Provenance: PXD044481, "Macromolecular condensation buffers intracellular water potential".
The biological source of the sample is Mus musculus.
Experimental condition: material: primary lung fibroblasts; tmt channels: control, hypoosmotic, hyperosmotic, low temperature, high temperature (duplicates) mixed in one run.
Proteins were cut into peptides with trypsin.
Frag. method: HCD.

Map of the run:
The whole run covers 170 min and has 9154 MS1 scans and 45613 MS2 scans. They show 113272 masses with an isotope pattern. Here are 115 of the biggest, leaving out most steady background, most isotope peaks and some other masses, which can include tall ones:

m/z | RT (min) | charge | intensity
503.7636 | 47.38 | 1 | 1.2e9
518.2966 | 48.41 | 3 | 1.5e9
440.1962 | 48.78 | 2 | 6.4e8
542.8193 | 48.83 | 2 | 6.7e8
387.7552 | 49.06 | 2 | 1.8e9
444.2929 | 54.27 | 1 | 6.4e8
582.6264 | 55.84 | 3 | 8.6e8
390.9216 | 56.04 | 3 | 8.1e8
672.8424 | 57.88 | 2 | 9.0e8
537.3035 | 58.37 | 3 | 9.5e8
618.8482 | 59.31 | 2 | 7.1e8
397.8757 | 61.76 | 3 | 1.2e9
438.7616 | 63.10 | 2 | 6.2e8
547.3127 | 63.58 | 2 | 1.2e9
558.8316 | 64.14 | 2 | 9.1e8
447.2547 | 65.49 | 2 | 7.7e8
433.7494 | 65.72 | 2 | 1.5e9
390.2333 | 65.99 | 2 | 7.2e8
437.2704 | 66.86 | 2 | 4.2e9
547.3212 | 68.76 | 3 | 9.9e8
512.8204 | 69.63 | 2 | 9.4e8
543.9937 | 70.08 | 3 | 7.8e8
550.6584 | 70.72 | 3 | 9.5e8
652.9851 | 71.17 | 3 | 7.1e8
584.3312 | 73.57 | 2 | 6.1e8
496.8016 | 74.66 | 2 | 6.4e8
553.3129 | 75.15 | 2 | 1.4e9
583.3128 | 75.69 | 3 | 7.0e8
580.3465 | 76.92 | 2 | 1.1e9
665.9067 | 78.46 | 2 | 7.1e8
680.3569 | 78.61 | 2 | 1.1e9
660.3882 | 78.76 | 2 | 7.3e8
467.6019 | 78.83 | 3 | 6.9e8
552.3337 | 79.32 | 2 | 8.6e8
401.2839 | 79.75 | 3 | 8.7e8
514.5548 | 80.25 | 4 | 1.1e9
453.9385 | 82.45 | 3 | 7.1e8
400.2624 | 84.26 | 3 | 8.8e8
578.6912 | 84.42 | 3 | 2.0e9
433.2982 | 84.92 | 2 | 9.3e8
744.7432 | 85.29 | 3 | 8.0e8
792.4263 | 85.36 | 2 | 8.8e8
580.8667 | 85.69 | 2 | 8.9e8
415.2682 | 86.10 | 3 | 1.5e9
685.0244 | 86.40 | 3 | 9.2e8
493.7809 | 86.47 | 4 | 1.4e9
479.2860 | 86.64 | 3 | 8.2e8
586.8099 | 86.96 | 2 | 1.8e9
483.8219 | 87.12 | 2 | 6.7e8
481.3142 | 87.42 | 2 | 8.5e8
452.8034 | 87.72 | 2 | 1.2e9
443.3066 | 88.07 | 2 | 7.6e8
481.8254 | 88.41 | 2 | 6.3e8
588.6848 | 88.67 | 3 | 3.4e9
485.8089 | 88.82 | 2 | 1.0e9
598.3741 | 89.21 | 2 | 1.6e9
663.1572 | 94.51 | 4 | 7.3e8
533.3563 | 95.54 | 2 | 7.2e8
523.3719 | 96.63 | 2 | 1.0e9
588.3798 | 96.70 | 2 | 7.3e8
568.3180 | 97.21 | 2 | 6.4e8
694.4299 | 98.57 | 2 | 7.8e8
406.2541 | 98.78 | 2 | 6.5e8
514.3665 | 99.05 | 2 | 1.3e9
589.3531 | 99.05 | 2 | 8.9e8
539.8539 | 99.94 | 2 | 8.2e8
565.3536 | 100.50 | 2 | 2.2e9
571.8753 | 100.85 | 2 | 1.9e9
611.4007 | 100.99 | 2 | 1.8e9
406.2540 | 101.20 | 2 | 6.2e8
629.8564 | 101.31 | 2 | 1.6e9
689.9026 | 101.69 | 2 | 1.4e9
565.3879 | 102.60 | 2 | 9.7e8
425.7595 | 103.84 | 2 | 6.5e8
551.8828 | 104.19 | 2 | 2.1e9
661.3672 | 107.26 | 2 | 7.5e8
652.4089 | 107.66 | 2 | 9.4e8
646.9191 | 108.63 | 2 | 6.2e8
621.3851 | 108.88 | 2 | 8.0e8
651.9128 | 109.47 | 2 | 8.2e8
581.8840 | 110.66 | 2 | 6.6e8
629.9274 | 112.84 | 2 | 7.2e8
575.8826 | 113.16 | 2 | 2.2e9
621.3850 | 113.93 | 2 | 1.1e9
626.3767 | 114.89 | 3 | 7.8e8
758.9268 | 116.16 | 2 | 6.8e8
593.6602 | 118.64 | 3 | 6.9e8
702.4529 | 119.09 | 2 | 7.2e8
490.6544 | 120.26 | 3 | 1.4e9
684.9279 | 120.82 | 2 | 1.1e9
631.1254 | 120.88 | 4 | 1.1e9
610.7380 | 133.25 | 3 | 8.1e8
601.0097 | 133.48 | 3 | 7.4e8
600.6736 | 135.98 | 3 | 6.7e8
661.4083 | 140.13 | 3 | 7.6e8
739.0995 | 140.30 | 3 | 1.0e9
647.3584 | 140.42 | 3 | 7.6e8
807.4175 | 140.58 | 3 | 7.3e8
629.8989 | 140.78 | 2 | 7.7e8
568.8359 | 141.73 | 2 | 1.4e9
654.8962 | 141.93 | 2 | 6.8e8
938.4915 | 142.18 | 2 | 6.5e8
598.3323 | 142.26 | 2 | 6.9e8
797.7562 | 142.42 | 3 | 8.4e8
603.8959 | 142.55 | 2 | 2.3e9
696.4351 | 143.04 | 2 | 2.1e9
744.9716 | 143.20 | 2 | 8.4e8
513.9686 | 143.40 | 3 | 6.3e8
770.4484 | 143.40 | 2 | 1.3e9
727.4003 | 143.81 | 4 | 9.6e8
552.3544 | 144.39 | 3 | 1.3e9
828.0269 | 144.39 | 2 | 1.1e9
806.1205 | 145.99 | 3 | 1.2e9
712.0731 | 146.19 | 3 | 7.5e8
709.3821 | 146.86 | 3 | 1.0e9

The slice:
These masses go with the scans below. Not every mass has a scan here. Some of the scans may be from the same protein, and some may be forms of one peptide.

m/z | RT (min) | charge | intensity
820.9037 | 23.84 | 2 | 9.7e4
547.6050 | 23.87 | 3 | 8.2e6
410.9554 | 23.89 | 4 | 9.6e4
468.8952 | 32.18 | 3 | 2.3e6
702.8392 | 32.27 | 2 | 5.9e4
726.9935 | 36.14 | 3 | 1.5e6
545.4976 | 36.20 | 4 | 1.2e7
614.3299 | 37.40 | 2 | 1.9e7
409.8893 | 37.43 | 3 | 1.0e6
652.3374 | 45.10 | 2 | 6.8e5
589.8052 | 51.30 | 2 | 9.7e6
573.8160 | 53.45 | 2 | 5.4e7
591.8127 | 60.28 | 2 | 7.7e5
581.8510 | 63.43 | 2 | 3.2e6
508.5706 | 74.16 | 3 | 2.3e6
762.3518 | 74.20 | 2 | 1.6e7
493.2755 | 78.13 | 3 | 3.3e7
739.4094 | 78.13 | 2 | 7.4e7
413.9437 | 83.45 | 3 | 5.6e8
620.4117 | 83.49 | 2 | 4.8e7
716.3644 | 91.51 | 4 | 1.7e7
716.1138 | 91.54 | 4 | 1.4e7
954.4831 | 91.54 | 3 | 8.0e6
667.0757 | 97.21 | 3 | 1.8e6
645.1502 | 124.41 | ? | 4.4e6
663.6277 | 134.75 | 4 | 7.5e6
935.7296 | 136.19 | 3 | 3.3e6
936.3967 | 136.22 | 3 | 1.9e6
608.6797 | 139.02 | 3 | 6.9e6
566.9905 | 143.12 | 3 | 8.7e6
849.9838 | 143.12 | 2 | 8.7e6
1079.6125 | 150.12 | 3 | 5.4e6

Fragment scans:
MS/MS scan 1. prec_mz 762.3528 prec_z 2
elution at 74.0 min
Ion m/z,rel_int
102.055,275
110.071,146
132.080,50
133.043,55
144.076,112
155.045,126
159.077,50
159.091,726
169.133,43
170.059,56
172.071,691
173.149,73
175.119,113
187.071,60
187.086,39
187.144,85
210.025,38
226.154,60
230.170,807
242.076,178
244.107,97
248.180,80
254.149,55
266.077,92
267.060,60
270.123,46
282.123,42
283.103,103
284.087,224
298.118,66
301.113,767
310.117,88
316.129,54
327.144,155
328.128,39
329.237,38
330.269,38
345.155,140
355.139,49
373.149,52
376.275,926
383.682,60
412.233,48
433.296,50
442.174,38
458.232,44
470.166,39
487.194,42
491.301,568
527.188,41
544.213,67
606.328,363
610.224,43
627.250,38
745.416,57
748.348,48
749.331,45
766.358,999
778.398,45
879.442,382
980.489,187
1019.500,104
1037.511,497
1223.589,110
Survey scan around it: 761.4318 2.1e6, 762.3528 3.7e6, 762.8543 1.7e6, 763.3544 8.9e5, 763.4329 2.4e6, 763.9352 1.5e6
Ranked matches:
1. NGEWGTIC(+57.02)DDK(+229.16) - 0.99
Fragment assignments:
766.358: y4
376.275: y1
230.170: tag ion
301.113: b3
159.091: imm W
172.071: b2
491.301: y2
1037.511: y7
879.442: y5
606.328: y3
102.055: imm E
284.087: b3-NH3
980.489: y6
327.144: internal WGT-H2O
345.155: internal WGT
155.045: b2-NH3
144.076: a2
1223.589: y8
1019.500: y7-H2O
283.103: b3-H2O
244.107: internal WG
544.213: b5
298.118: internal EW-H2O
187.071: internal GE
133.043: imm C(cam)
316.129: internal EW
373.149: internal GEW
159.077: internal GT
355.139: internal GEW-H2O
748.348: y4-H2O
749.331: y4-NH3
487.194: b4
527.188: b5-NH3
470.166: b4-NH3
627.250: b6-H2O

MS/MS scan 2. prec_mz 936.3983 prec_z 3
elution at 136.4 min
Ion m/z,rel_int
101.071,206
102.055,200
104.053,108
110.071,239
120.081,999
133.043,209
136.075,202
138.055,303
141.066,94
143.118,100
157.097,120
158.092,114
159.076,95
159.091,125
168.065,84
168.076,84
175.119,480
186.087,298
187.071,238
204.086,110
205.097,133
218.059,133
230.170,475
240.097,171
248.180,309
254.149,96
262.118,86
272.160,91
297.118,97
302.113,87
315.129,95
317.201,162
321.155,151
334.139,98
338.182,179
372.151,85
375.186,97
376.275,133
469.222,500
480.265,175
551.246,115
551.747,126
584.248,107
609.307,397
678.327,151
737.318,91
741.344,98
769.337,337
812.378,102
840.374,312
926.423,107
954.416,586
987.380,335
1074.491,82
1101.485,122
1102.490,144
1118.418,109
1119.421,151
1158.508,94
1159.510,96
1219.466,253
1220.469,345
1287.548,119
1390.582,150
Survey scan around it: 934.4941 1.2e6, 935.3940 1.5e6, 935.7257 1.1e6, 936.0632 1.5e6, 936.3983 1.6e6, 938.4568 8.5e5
Ranked matches:
1. (+229.16)-SYEC(+57.02)ANFGEQGITMGC(+57.02)WDMYR with an M+3 precursor - 0.98
Fragment assignments:
120.081: imm F
954.416: b6
469.222: y3
175.119: y1
230.170: tag ion
609.307: b3
1220.469: y9+i
769.337: b4
987.380: y7
840.374: b5
186.087: internal AN
1219.466: y9
187.071: internal GE
133.043: imm C(cam)
101.071: imm Q
136.075: imm Y
102.055: imm E
338.182: y2
480.265: b2
317.201: b1
1119.421: y8+i
321.155: y2-NH3
1102.490: b7+i
205.097: internal FG
218.059: internal GC(+57.02)
159.091: imm W
1101.485: b7
1287.548: b9
158.092: y1-NH3
1118.418: y8
104.053: imm M
584.248: y4
926.423: a6
812.378: a5
741.344: a4
334.139: internal FGE
297.118: internal GEQ-H2O
254.149: internal GIT-H2O
1159.510: b8+i
159.076: internal GE-CO
315.129: internal GEQ
1158.508: b8
272.160: internal GIT
302.113: internal WD
262.118: internal NF
372.151: internal GEQG

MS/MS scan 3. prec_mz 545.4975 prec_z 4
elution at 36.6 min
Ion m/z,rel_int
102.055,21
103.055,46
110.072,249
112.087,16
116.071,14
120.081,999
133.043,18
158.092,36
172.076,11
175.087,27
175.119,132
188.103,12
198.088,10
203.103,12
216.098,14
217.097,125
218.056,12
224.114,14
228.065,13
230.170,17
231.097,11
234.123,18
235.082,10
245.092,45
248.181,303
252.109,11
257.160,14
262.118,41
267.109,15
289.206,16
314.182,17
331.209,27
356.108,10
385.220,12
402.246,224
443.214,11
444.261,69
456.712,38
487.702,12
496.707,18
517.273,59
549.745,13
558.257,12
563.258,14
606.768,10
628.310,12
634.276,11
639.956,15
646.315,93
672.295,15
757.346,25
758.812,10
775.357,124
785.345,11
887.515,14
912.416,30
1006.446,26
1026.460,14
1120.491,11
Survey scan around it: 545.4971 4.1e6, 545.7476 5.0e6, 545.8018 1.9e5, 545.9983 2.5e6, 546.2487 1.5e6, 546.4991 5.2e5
Ranked matches:
1. (+229.16)-FNTESQGC(+57.02)NHEEDAGVR - 0.99
Fragment assignments:
120.081: imm F
110.072: imm H
402.246: y4
175.119: y1
775.357: y7
646.315: y6
517.273: y5
456.712: y8²⁺
158.092: y1-NH3
912.416: y8
331.209: y3
757.346: y7-H2O
102.055: imm E
133.043: imm C(cam)
230.170: tag ion
314.182: y3-NH3
112.087: imm R-NH3
267.109: internal HE
257.160: y2-NH3
1026.460: y9
216.098: internal NT
224.114: internal NH-CO
628.310: y6-H2O
188.103: internal NT-CO
203.103: internal TE-CO
385.220: y4-NH3
252.109: internal NH
231.097: internal TE
198.088: internal NT-H2O

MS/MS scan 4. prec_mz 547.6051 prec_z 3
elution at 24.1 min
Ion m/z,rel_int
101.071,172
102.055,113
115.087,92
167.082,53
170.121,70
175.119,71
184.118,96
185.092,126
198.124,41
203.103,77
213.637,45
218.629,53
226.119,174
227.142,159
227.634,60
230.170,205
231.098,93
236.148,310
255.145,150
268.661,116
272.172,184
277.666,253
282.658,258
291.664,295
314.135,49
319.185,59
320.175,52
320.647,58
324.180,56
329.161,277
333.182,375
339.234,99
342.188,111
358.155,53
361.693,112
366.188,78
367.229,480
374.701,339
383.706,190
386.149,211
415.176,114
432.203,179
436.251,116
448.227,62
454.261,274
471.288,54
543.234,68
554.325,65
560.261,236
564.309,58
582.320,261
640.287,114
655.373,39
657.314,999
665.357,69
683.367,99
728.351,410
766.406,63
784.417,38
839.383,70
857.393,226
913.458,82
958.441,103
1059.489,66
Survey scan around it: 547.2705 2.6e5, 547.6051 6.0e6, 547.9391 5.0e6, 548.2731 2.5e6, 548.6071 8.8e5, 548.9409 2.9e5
Ranked matches:
1. (+229.16)-HSQTTEAPQC(+57.02)PR - 0.99
Fragment assignments:
657.314: y5
367.229: b1
728.351: y6
333.182: b4-H2O²⁺
291.664: b3²⁺
329.161: y5²⁺
454.261: b2
582.320: b3
282.658: b3-H2O²⁺
560.261: y4
857.393: y7
386.149: internal PQC(+57.02)
230.170: tag ion
383.706: b5-H2O²⁺
272.172: y2
432.203: y3
226.119: internal PQ
101.071: imm Q
255.145: y2-NH3
185.092: internal TT-H2O
436.251: b2-H2O
415.176: y3-NH3
640.287: y5-NH3
102.055: imm E
342.188: b4²⁺
958.441: y8
683.367: b4
339.234: a1
184.118: b1²⁺
231.098: internal TE
913.458: b6
203.103: internal TT
175.119: y1
839.383: y7-H2O
665.357: b4-H2O
543.234: y4-NH3
1059.489: y9
554.325: a3
766.406: b5-H2O
448.227: b6-H2O²⁺
227.634: b2²⁺
320.647: y5-NH3²⁺
564.309: b3-H2O
218.629: b2-H2O²⁺
198.124: internal PQ-CO
655.373: a4
784.417: b5

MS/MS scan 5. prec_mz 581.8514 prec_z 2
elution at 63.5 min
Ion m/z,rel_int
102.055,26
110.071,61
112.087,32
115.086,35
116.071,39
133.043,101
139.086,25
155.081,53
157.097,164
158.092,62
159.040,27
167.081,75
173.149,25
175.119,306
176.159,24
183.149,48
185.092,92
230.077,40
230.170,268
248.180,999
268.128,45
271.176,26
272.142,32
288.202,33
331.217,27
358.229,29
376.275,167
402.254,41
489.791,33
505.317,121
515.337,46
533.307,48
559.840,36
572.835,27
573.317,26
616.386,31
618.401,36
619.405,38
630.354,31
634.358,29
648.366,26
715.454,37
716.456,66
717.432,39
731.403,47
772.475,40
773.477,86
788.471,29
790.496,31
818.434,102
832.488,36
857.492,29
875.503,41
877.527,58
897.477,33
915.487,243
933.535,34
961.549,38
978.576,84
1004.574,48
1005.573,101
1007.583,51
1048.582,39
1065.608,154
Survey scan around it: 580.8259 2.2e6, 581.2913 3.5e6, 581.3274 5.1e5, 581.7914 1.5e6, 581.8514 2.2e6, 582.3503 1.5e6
Ranked matches:
1. (+229.16)-TAITTASIR - 0.99
Fragment assignments:
175.119: y1
230.170: tag ion
158.092: y1-NH3
515.337: b3
402.254: b2
875.503: b7
717.432: b5
832.488: y8
288.202: y2
112.087: imm R-NH3
630.354: y6-H2O
616.386: b4
857.492: b7-H2O
788.471: b6
331.217: b1
271.176: y2-NH3
648.366: y6

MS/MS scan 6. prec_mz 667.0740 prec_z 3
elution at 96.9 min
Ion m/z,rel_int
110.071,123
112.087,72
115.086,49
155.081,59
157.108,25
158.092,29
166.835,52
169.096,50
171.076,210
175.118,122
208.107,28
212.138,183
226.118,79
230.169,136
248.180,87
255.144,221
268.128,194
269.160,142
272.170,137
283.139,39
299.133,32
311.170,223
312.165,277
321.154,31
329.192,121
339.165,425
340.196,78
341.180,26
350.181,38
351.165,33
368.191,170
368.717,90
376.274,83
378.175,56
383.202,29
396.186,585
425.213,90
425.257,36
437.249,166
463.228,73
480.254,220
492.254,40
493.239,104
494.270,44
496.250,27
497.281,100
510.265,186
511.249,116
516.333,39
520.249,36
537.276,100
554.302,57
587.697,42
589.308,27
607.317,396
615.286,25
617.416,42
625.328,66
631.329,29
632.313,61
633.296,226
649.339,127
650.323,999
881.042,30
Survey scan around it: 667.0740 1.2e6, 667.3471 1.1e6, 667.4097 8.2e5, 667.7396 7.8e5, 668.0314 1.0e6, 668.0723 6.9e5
Ranked matches:
1. (+229.16)-QLHQLLPSHVLQK(+229.16) - 0.45
2. something else - 0.55
Fragment assignments:
230.169: tag ion
110.071: imm H
368.717: b4²⁺
376.274: y1
617.416: y3
425.257: b5²⁺

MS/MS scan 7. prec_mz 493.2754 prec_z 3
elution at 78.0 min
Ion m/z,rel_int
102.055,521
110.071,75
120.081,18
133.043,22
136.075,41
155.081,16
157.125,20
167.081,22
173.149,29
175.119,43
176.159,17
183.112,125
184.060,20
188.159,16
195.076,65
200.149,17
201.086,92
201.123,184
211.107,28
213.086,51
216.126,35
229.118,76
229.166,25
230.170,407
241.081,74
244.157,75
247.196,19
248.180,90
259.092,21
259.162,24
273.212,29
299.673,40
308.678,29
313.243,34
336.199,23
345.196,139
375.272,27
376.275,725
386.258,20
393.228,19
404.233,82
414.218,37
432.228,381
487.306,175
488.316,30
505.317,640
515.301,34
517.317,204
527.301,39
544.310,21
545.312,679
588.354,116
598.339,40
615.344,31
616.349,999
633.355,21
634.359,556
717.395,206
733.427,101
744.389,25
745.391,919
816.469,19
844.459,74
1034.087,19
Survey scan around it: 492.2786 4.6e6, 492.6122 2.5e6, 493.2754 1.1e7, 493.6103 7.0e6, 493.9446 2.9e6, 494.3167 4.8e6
Ranked matches:
1. (+229.16)-DSLAEVEEK(+229.16) - 0.99
Fragment assignments:
616.349: b4
745.391: b5
376.275: y1
545.312: b3
505.317: y2
634.359: y3
102.055: imm E
230.170: tag ion
432.228: b2
717.395: a5
517.317: a3
201.123: internal SL
487.306: y2-H2O
345.196: b1
183.112: internal SL-H2O
588.354: a4
733.427: y4
201.086: internal AE
404.233: a2
229.118: internal EV
244.157: y2-H2O²⁺
241.081: internal EE-H2O
844.459: b6
598.339: b4-H2O
527.301: b3-H2O
414.218: b2-H2O
308.678: y3-H2O²⁺
211.107: internal EV-H2O
259.092: internal EE
816.469: a6

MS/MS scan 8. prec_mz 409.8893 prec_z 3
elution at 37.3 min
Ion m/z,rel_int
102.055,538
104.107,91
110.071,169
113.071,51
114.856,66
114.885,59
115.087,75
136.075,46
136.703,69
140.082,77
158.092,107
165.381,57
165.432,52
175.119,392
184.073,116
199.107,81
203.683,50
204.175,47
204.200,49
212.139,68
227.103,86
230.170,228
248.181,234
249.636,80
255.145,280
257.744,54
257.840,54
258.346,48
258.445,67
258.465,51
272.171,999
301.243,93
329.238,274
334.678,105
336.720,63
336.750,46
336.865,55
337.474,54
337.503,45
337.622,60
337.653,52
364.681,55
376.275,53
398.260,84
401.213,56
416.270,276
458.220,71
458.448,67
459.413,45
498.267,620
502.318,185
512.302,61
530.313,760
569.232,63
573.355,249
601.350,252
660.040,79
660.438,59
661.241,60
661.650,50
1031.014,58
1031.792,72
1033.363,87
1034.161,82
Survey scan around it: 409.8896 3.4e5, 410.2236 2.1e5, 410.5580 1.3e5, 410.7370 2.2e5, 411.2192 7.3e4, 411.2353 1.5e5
Ranked matches:
1. (+229.16)-VSNAEPEPR - 0.99
Fragment assignments:
272.171: y2
530.313: b3
498.267: y4
102.055: imm E
175.119: y1
255.145: y2-NH3
416.270: b2
329.238: b1
601.350: b4
573.355: a4
230.170: tag ion
502.318: a3
158.092: y1-NH3
301.243: a1
227.103: internal EP
398.260: b2-H2O
199.107: internal EP-CO
249.636: y4²⁺
512.302: b3-H2O
401.213: y3

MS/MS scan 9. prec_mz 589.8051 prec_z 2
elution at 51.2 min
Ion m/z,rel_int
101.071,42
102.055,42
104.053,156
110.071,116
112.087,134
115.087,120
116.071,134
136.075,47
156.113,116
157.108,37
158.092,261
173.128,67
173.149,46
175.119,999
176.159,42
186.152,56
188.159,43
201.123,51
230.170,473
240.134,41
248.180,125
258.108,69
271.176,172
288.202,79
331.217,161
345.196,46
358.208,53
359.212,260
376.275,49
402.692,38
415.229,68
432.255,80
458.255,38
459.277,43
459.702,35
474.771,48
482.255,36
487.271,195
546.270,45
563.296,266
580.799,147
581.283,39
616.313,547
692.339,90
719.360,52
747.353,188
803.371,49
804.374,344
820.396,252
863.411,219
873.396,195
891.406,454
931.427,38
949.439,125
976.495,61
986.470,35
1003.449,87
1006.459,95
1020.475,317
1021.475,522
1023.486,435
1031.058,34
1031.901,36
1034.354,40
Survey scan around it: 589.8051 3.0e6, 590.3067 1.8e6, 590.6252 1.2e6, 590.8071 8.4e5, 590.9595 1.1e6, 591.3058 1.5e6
Ranked matches:
1. (+229.16)-EQEMGSLR - 0.99
Fragment assignments:
175.119: y1
616.313: b3
230.170: tag ion
891.406: b6
804.374: b5
563.296: y5
158.092: y1-NH3
359.212: b1
820.396: y7
863.411: a6
487.271: b2
873.396: b6-H2O
747.353: b4
271.176: y2-NH3
331.217: a1
104.053: imm M
580.799: prec-H2O²⁺
112.087: imm R-NH3
692.339: y6
432.255: y4
288.202: y2
258.108: internal QE
415.229: y4-NH3
173.128: internal SL-CO
358.208: y3-NH3
719.360: a4
201.123: internal SL
803.371: y7-NH3
546.270: y5-NH3
459.277: a2
102.055: imm E
101.071: imm Q
157.108: y1-H2O
986.470: b7-H2O

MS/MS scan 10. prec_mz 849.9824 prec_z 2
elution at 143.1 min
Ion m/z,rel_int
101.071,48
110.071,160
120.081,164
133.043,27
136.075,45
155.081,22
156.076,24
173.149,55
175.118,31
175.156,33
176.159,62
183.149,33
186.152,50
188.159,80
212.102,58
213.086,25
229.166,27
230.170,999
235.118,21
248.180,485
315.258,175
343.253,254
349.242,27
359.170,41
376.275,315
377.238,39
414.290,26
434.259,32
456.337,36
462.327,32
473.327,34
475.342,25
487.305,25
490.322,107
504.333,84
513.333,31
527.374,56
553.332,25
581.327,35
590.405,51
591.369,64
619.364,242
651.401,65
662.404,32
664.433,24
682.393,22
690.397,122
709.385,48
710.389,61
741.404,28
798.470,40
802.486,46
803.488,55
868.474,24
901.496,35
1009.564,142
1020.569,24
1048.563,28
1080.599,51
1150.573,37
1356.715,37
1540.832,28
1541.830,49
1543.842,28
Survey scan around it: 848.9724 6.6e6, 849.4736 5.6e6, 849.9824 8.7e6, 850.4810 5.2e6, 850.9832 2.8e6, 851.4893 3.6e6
Ranked matches:
1. (+229.16)-LFEAPNFFQK(+229.16) - 0.99
Fragment assignments:
230.170: tag ion
376.275: y1
343.253: b1
619.364: b3
315.258: a1
120.081: imm F
1009.564: y6
690.397: b4
490.322: b2
504.333: y2
651.401: y3
591.369: a3
1080.599: y7
101.071: imm Q
359.170: internal PNF
798.470: y4
1356.715: y9
901.496: b6
462.327: a2
662.404: a4
1048.563: b7
487.305: y2-NH3
1020.569: a7

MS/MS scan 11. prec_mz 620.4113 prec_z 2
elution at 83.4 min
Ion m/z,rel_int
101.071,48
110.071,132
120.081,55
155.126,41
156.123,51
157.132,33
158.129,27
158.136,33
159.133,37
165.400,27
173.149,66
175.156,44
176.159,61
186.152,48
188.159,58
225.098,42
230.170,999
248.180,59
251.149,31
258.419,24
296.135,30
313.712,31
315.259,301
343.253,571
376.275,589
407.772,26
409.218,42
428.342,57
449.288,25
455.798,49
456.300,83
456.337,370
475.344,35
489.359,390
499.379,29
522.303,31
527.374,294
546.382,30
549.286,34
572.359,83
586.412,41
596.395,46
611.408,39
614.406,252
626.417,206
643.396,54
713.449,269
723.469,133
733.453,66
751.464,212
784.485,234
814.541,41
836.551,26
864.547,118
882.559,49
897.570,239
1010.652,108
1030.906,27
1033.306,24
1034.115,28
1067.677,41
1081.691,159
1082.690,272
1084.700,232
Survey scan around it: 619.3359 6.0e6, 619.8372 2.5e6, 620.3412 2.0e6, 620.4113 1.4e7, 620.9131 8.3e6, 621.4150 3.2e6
Ranked matches:
1. (+229.16)-LLASHLK(+229.16) - 0.99
Fragment assignments:
230.170: tag ion
376.275: y1
343.253: b1
489.359: y2
456.337: b2
315.259: a1
527.374: b3
713.449: y4
614.406: b4
897.570: y6
784.485: y5
751.464: b5
626.417: y3
723.469: a5
110.071: imm H
864.547: b6
733.453: b5-H2O
428.342: a2
596.395: b4-H2O
225.098: internal SH
409.218: internal LASH
586.412: a4
611.408: prec-H2O²⁺
251.149: internal HL
296.135: internal ASH
499.379: a3
836.551: a6
449.288: y6²⁺

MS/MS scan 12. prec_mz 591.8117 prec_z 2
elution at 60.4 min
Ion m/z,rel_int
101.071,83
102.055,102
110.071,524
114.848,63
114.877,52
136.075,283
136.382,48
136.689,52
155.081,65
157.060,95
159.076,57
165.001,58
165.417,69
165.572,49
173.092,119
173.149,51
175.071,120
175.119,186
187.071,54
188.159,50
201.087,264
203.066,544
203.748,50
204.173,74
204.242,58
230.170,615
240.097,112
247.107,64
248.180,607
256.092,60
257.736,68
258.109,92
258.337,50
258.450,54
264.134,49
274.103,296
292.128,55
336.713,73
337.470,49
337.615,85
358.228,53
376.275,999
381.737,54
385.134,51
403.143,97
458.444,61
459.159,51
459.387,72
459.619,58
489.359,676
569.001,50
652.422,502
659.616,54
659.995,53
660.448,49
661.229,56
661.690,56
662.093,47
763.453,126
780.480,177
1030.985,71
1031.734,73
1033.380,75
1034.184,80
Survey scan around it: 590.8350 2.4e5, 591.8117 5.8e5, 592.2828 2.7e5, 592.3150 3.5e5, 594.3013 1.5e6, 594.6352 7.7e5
Ranked matches:
1. SDAEQYLK(+229.16) - 0.99
Fragment assignments:
376.275: y1
489.359: y2
230.170: tag ion
203.066: b2
652.422: y3
274.103: b3
136.075: imm Y
201.087: internal AE
780.480: y4
763.453: y4-NH3
175.071: a2
173.092: internal AE-CO
240.097: internal EQ-H2O
102.055: imm E
403.143: b4
258.109: internal EQ
101.071: imm Q
256.092: b3-H2O
159.076: internal DA-CO
292.128: internal QY
187.071: internal DA
385.134: b4-H2O
264.134: internal QY-CO

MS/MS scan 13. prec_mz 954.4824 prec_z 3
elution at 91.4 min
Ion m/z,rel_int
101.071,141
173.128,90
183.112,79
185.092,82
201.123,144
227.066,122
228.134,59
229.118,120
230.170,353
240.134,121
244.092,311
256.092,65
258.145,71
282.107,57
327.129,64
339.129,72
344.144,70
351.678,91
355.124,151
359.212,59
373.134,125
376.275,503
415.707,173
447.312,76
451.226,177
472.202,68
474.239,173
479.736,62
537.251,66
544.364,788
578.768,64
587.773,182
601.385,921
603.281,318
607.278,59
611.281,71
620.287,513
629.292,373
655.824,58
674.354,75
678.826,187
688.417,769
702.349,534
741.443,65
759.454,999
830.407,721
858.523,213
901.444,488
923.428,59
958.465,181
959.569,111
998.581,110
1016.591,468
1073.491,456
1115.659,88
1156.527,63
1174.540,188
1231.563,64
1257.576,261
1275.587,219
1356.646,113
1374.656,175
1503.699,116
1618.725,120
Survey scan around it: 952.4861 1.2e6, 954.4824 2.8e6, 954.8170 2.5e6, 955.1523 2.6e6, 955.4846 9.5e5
Ranked matches:
1. (+229.16)-EDEVQAGDTTVEDQVGTVASGPAK(+229.16) - 0.99
Fragment assignments:
759.454: y6
601.385: y4
544.364: y3
688.417: y5
830.407: b5
702.349: b4
376.275: y1
901.444: b6
1016.591: y9
1073.491: b8
230.170: tag ion
603.281: b3
244.092: internal DQ
1257.576: b10-H2O
1275.587: b10
858.523: y7
1174.540: b9
958.465: b7
1374.656: b11
474.239: b2
355.124: internal EDQ-H2O
201.123: internal TV
101.071: imm Q
373.134: internal EDQ
240.134: internal VGT-H2O
229.118: internal EV
1618.725: b13
1503.699: b12
1356.646: b11-H2O
959.569: y8
998.581: y9-H2O
173.128: internal TV-CO
1115.659: y10
183.112: internal TV-H2O
447.312: y2
674.354: a4
258.145: internal VGT
344.144: internal DEV
472.202: internal DEVQ
741.443: y6-H2O
1156.527: b9-H2O
228.134: internal VQ
359.212: b1

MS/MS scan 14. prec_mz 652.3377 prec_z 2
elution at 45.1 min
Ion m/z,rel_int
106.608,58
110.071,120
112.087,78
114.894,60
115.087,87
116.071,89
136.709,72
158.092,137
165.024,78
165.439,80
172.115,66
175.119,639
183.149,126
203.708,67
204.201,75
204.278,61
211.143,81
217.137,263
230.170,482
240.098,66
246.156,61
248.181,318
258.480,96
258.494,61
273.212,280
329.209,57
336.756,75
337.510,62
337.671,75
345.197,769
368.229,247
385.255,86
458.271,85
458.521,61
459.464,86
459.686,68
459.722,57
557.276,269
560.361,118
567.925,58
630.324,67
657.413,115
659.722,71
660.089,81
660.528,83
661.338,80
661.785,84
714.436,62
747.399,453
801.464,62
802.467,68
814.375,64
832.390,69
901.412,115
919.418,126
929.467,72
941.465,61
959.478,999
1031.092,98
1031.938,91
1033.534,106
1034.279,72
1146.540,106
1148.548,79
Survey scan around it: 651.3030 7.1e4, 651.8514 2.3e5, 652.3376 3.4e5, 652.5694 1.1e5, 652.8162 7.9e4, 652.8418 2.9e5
Ranked matches:
1. (+229.16)-DPDSTSSPIR - 0.98
Fragment assignments:
959.478: y9
345.197: b1
175.119: y1
230.170: tag ion
747.399: y7
557.276: b3
368.229: y3-NH3
158.092: y1-NH3
183.149: internal PI-CO
919.418: b7
901.412: b7-H2O
385.255: y3
211.143: internal PI
112.087: imm R-NH3
832.390: b6
814.375: b6-H2O
941.465: y9-H2O

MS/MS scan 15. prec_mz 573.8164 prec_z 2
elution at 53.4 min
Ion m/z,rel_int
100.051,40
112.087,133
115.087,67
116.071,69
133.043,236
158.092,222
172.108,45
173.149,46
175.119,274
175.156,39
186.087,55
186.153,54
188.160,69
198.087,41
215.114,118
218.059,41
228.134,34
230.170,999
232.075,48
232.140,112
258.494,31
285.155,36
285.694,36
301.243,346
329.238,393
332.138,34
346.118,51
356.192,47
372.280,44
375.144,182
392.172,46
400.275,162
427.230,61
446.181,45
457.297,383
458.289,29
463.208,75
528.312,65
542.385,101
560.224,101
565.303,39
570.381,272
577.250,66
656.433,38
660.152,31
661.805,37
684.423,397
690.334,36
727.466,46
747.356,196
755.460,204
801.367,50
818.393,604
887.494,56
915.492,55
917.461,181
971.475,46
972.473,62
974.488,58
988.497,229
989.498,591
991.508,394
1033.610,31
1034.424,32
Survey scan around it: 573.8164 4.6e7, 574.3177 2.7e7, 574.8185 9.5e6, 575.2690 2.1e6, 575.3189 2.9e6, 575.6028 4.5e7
Ranked matches:
1. (+229.16)-VAGINAC(+57.02)GR - 0.99
Fragment assignments:
230.170: tag ion
818.393: y8
684.423: b5
329.238: b1
457.297: b3
301.243: a1
175.119: y1
570.381: b4
133.043: imm C(cam)
158.092: y1-NH3
755.460: b6
747.356: y7
375.144: y3-NH3
400.275: b2
112.087: imm R-NH3
215.114: y2-NH3
232.140: y2
542.385: a4
560.224: y5-NH3
463.208: y4
577.250: y5
887.494: a7
186.087: internal NA
915.492: b7
346.118: internal NAC(+57.02)
801.367: y8-NH3
232.075: internal AC(+57.02)
356.192: internal AGIN
727.466: a6
392.172: y3
446.181: y4-NH3
372.280: a2
218.059: internal C(+57.02)G
565.303: prec-NH3²⁺
656.433: a5
690.334: y6
285.155: internal GIN
228.134: internal IN

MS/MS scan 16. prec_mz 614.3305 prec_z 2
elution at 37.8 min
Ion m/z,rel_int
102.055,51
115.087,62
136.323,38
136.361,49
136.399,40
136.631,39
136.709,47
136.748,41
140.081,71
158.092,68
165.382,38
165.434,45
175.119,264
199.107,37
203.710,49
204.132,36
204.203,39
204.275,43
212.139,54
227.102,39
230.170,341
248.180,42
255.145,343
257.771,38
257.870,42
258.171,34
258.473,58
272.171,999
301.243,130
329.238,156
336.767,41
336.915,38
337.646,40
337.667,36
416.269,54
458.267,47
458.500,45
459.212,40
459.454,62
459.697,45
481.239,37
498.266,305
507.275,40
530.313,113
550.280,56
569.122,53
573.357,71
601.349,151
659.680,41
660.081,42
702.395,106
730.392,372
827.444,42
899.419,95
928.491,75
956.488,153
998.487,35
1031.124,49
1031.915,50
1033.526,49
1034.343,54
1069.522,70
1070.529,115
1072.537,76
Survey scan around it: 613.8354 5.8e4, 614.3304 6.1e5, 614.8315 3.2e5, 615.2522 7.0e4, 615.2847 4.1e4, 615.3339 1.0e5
The same neutral mass as scan 8, at another charge. The peaks in common include that scan's b1, b2, b3, b4, y1, y2 and y4.
Ranked matches:
1. (+229.16)-VSNAEPEPR - 0.99
Fragment assignments:
272.171: y2
730.392: b5
255.145: y2-NH3
230.170: tag ion
498.266: y4
175.119: y1
329.238: b1
956.488: b7
601.349: b4
301.243: a1
530.313: b3
702.395: a5
899.419: y8
928.491: a7
573.357: a4
158.092: y1-NH3
416.269: b2
102.055: imm E
827.444: b6
227.102: internal EP
481.239: y4-NH3
199.107: internal EP-CO

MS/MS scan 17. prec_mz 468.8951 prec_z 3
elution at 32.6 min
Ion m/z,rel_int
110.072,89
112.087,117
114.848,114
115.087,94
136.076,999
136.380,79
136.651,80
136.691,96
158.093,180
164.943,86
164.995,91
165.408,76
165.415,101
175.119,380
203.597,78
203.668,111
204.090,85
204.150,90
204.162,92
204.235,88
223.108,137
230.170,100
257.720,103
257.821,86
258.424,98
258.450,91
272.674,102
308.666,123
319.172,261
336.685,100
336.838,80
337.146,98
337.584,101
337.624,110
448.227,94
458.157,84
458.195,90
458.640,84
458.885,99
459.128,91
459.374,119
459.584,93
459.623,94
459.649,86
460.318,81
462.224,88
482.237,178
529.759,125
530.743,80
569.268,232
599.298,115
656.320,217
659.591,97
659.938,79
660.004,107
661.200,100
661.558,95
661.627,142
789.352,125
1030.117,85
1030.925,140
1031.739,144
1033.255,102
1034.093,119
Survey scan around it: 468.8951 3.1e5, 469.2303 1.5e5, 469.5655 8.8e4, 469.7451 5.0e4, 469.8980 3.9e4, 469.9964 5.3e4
Ranked matches:
1. (+229.16)-DRDGYSYGSR - 0.99
Fragment assignments:
136.076: imm Y
175.119: y1
319.172: y3
569.268: y5
656.320: b4-NH3
158.093: y1-NH3
482.237: y4
789.352: y7
308.666: b3²⁺
112.087: imm R-NH3
599.298: b3-NH3
230.170: tag ion
462.224: b6²⁺
530.743: y9²⁺

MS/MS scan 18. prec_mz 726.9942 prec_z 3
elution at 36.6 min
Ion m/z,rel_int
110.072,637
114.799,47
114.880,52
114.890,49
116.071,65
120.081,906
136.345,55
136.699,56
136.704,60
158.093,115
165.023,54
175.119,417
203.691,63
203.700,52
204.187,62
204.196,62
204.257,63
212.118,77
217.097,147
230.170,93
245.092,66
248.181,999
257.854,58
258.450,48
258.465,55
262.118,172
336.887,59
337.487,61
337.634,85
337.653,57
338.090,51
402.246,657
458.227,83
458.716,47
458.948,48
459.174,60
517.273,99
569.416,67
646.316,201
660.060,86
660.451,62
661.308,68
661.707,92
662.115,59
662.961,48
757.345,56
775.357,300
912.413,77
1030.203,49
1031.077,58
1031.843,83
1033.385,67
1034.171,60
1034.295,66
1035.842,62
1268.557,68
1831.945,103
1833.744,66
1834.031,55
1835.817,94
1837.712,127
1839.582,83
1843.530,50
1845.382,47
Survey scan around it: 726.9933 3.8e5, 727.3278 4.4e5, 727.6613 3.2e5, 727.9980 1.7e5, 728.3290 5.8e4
The same neutral mass as scan 3, in a different charge state and at about the same time. Shared peaks include scan 3's y1, y4, y5, y6, y7 and y8.
Ranked matches:
1. (+229.16)-FNTESQGC(+57.02)NHEEDAGVR - 0.90
Fragment assignments:
120.081: imm F
402.246: y4
110.072: imm H
175.119: y1
775.357: y7
646.316: y6
158.093: y1-NH3
517.273: y5
230.170: tag ion
912.413: y8
757.345: y7-H2O

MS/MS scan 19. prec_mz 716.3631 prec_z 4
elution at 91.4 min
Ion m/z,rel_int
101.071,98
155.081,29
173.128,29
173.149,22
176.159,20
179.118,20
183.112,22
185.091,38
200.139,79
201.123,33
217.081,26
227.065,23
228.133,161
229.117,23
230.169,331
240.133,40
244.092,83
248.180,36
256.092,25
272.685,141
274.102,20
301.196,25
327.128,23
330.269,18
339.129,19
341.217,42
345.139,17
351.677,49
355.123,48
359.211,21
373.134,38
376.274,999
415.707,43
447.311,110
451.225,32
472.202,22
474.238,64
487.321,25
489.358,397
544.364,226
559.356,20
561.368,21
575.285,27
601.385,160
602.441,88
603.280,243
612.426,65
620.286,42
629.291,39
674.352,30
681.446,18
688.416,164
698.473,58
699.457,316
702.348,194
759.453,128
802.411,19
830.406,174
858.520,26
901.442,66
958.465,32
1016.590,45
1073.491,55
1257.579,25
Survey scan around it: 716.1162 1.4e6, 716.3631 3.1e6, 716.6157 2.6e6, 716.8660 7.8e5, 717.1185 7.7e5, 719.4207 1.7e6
Ranked matches:
1. (+229.16)-EDEVQAGDTTVEDQVGTVASGPAK(+229.16) with an M+1 precursor - 0.95
Fragment assignments:
376.274: y1
230.169: tag ion
603.280: b3
544.364: y3
702.348: b4
830.406: b5
688.416: y5
228.133: internal VQ
601.385: y4
272.685: y3²⁺
759.453: y6
447.311: y2
101.071: imm Q
244.092: internal DQ
200.139: internal VQ-CO
901.442: b6
474.238: b2
1073.491: b8
355.123: internal EDQ-H2O
1016.590: y9
373.134: internal EDQ
201.123: internal TV
958.465: b7
674.352: a4
155.081: internal GP
173.128: internal TV-CO
575.285: a3
858.520: y7
217.081: internal DT
301.196: y4²⁺
1257.579: b10-H2O
256.092: internal GDT-H2O
229.117: internal EV
472.202: internal DEVQ
183.112: internal TV-H2O
359.211: b1
274.102: internal GDT
802.411: a5
345.139: internal AGDT

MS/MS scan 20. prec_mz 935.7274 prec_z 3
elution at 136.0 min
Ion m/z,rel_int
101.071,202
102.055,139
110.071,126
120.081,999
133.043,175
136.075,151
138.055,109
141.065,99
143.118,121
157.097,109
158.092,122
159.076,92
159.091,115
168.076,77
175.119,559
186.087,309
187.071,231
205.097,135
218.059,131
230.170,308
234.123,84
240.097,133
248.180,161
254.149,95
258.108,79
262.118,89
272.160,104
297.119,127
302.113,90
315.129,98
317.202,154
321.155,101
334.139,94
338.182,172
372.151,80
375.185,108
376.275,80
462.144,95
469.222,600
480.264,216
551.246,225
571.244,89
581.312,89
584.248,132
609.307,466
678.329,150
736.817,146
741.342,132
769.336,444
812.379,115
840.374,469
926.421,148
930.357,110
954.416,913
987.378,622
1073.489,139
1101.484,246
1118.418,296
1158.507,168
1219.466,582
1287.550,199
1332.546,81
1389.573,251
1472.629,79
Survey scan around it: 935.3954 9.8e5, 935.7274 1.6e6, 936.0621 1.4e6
Ranked matches:
1. (+229.16)-SYEC(+57.02)ANFGEQGITMGC(+57.02)WDMYR with an M+1 precursor - 0.99
Fragment assignments:
120.081: imm F
954.416: b6
987.378: y7
469.222: y3
1219.466: y9
175.119: y1
840.374: b5
609.307: b3
769.336: b4
186.087: internal AN
230.170: tag ion
1118.418: y8
1389.573: y11
1101.484: b7
187.071: internal GE
480.264: b2
101.071: imm Q
1287.550: b9
133.043: imm C(cam)
338.182: y2
1158.507: b8
317.202: b1
136.075: imm Y
926.421: a6
1073.489: a7
102.055: imm E
205.097: internal FG
240.097: internal EQ-H2O
741.342: a4
584.248: y4
218.059: internal GC(+57.02)
297.119: internal GEQ-H2O
158.092: y1-NH3
159.091: imm W
812.379: a5
930.357: y6
272.160: internal GIT
321.155: y2-NH3
315.129: internal GEQ
462.144: internal C(+57.02)WD
254.149: internal GIT-H2O
334.139: internal FGE
159.076: internal GE-CO
302.113: internal WD
581.312: a3
262.118: internal NF
234.123: internal NF-CO
1332.546: y10
372.151: internal GEQG
1472.629: b11
258.108: internal EQ

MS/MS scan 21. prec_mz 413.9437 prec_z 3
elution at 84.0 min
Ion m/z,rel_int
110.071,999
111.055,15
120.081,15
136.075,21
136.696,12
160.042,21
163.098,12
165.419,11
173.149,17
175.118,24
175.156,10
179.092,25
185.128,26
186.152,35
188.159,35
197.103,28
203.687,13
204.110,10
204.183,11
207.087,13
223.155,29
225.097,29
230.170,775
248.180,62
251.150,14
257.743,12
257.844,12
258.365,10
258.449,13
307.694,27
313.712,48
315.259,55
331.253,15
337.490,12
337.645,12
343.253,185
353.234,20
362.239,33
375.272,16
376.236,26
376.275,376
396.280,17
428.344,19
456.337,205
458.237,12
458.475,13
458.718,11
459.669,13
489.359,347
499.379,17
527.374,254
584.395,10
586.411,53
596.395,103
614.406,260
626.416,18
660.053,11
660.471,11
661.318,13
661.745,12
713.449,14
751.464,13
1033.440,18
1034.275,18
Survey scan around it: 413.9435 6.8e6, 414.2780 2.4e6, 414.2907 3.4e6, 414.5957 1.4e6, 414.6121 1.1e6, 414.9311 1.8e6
The same neutral mass as scan 11, in a different charge state. Recurring here: that scan's b2, b3, b4, b5, y1, y2, y3 and y4.
Ranked matches:
1. (+229.16)-LLASHLK(+229.16) - 0.99
Fragment assignments:
110.071: imm H
230.170: tag ion
376.275: y1
489.359: y2
614.406: b4
527.374: b3
456.337: b2
343.253: b1
596.395: b4-H2O
315.259: a1
586.411: a4
313.712: y3²⁺
223.155: internal HL-CO
225.097: internal SH
197.103: internal SH-CO
185.128: internal LA
376.236: b5²⁺
428.344: a2
626.416: y3
499.379: a3
713.449: y4
251.150: internal HL
751.464: b5
207.087: internal SH-H2O

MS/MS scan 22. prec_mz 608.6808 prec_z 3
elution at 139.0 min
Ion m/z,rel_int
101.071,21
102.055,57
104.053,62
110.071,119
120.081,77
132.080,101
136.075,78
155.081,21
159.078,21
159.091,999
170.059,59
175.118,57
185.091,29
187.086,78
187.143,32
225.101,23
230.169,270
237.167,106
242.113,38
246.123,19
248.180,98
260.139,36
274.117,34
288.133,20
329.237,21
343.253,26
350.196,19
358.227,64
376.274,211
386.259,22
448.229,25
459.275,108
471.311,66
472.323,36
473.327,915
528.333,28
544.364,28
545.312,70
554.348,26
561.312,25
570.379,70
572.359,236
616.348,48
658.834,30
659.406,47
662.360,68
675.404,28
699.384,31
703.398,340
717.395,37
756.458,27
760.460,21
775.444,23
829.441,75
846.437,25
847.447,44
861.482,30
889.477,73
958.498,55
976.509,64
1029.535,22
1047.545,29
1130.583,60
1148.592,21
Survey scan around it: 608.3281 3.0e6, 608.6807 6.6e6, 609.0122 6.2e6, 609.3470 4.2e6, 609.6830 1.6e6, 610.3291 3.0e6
Ranked matches: unidentified
Several fragments fit a peptide of similar m/z: (+229.16)-VTDATETTITISWR, charge 3, m/z 608.33; its peaks: y1 175.118, y3 448.229, b3 545.312, y4 561.312, b4 616.348, y5 662.360, b5 717.395, y6 775.444, b6 846.437

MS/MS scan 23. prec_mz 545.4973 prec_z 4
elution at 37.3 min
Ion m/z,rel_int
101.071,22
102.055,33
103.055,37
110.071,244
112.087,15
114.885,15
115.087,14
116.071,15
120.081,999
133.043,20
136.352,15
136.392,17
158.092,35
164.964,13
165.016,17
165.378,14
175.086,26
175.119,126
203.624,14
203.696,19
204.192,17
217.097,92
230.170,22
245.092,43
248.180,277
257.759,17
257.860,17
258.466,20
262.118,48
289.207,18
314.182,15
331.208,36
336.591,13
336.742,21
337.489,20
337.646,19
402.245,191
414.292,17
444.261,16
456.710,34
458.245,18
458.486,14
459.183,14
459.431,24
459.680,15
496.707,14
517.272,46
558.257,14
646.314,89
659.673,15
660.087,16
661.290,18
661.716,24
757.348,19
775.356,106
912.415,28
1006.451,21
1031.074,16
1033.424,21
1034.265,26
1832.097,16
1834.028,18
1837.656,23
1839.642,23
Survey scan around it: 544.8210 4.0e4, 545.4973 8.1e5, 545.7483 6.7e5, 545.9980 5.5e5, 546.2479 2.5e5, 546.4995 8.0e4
Same neutral mass as scan 18, at another charge. Recurring here: that scan's y1, y4, y5, y6, y7 and y8.
Ranked matches:
1. (+229.16)-FNTESQGC(+57.02)NHEEDAGVR - 0.90
Fragment assignments:
120.081: imm F
110.071: imm H
402.245: y4
175.119: y1
775.356: y7
646.314: y6
517.272: y5
331.208: y3
158.092: y1-NH3
456.710: y8²⁺
102.055: imm E
912.415: y8
101.071: imm Q
230.170: tag ion
133.043: imm C(cam)
757.348: y7-H2O
112.087: imm R-NH3
314.182: y3-NH3

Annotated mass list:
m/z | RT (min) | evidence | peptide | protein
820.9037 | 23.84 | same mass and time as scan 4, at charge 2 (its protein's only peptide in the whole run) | (+229.16)-HSQTTEAPQC(+57.02)PR | Col4a5 (rests on one peptide)
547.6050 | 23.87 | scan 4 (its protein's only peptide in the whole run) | (+229.16)-HSQTTEAPQC(+57.02)PR | Col4a5 (rests on one peptide)
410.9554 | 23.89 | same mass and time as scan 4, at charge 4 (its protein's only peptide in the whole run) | (+229.16)-HSQTTEAPQC(+57.02)PR | Col4a5 (rests on one peptide)
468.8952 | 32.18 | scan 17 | (+229.16)-DRDGYSYGSR | Srsf6
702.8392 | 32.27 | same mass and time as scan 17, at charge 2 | (+229.16)-DRDGYSYGSR | Srsf6
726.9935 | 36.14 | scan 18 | (+229.16)-FNTESQGC(+57.02)NHEEDAGVR | Loxl2
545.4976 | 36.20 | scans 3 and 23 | (+229.16)-FNTESQGC(+57.02)NHEEDAGVR | Loxl2
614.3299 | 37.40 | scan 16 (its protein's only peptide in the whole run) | (+229.16)-VSNAEPEPR | Septin8 (rests on one peptide)
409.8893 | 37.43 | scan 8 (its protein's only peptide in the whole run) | (+229.16)-VSNAEPEPR | Septin8 (rests on one peptide)
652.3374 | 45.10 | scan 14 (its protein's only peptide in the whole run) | (+229.16)-DPDSTSSPIR | Cdh10 (rests on one peptide)
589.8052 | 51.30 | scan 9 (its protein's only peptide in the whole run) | (+229.16)-EQEMGSLR | Rilpl1 (rests on one peptide)
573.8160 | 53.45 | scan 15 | (+229.16)-VAGINAC(+57.02)GR | Hcfc1
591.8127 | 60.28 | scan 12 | SDAEQYLK(+229.16) | Exoc5
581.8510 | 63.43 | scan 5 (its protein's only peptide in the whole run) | (+229.16)-TAITTASIR | Hycc2 (rests on one peptide)
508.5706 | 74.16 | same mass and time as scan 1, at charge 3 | NGEWGTIC(+57.02)DDK(+229.16) | Loxl2
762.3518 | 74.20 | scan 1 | NGEWGTIC(+57.02)DDK(+229.16) | Loxl2
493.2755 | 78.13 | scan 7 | (+229.16)-DSLAEVEEK(+229.16) | Lrrfip1
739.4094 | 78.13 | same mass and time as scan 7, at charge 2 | (+229.16)-DSLAEVEEK(+229.16) | Lrrfip1
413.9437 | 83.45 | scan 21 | (+229.16)-LLASHLK(+229.16) | Aprt
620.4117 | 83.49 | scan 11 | (+229.16)-LLASHLK(+229.16) | Aprt
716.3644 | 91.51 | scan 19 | (+229.16)-EDEVQAGDTTVEDQVGTVASGPAK(+229.16) with an M+1 precursor | Lrrfip1
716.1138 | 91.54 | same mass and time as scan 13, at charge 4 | (+229.16)-EDEVQAGDTTVEDQVGTVASGPAK(+229.16) | Lrrfip1
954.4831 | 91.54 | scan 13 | (+229.16)-EDEVQAGDTTVEDQVGTVASGPAK(+229.16) | Lrrfip1
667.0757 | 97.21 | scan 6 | (+229.16)-QLHQLLPSHVLQK(+229.16) (only a guess) | Papola, if the peptide is right
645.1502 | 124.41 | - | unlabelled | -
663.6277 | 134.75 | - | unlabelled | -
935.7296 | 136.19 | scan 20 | (+229.16)-SYEC(+57.02)ANFGEQGITMGC(+57.02)WDMYR with an M+1 precursor | Loxl2
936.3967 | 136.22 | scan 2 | (+229.16)-SYEC(+57.02)ANFGEQGITMGC(+57.02)WDMYR with an M+3 precursor | Loxl2
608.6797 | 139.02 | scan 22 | unlabelled | -
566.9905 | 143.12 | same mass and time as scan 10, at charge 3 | (+229.16)-LFEAPNFFQK(+229.16) | Papola
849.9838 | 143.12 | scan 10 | (+229.16)-LFEAPNFFQK(+229.16) | Papola
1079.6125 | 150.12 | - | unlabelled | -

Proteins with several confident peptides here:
- Scans 1, 2, 3, 18, 20 and 23: 3 peptides of Lysyl oxidase homolog 2 (Loxl2, P58022). These scans cover residues 347-357, 410-426 and 672-692 of its 776 residues.
- Scans 7, 13 and 19: 2 peptides of Leucine-rich repeat flightless-interacting protein 1 (Lrrfip1, Q3UZ39). These scans cover residues 106-114 and 409-432 of its 729 residues.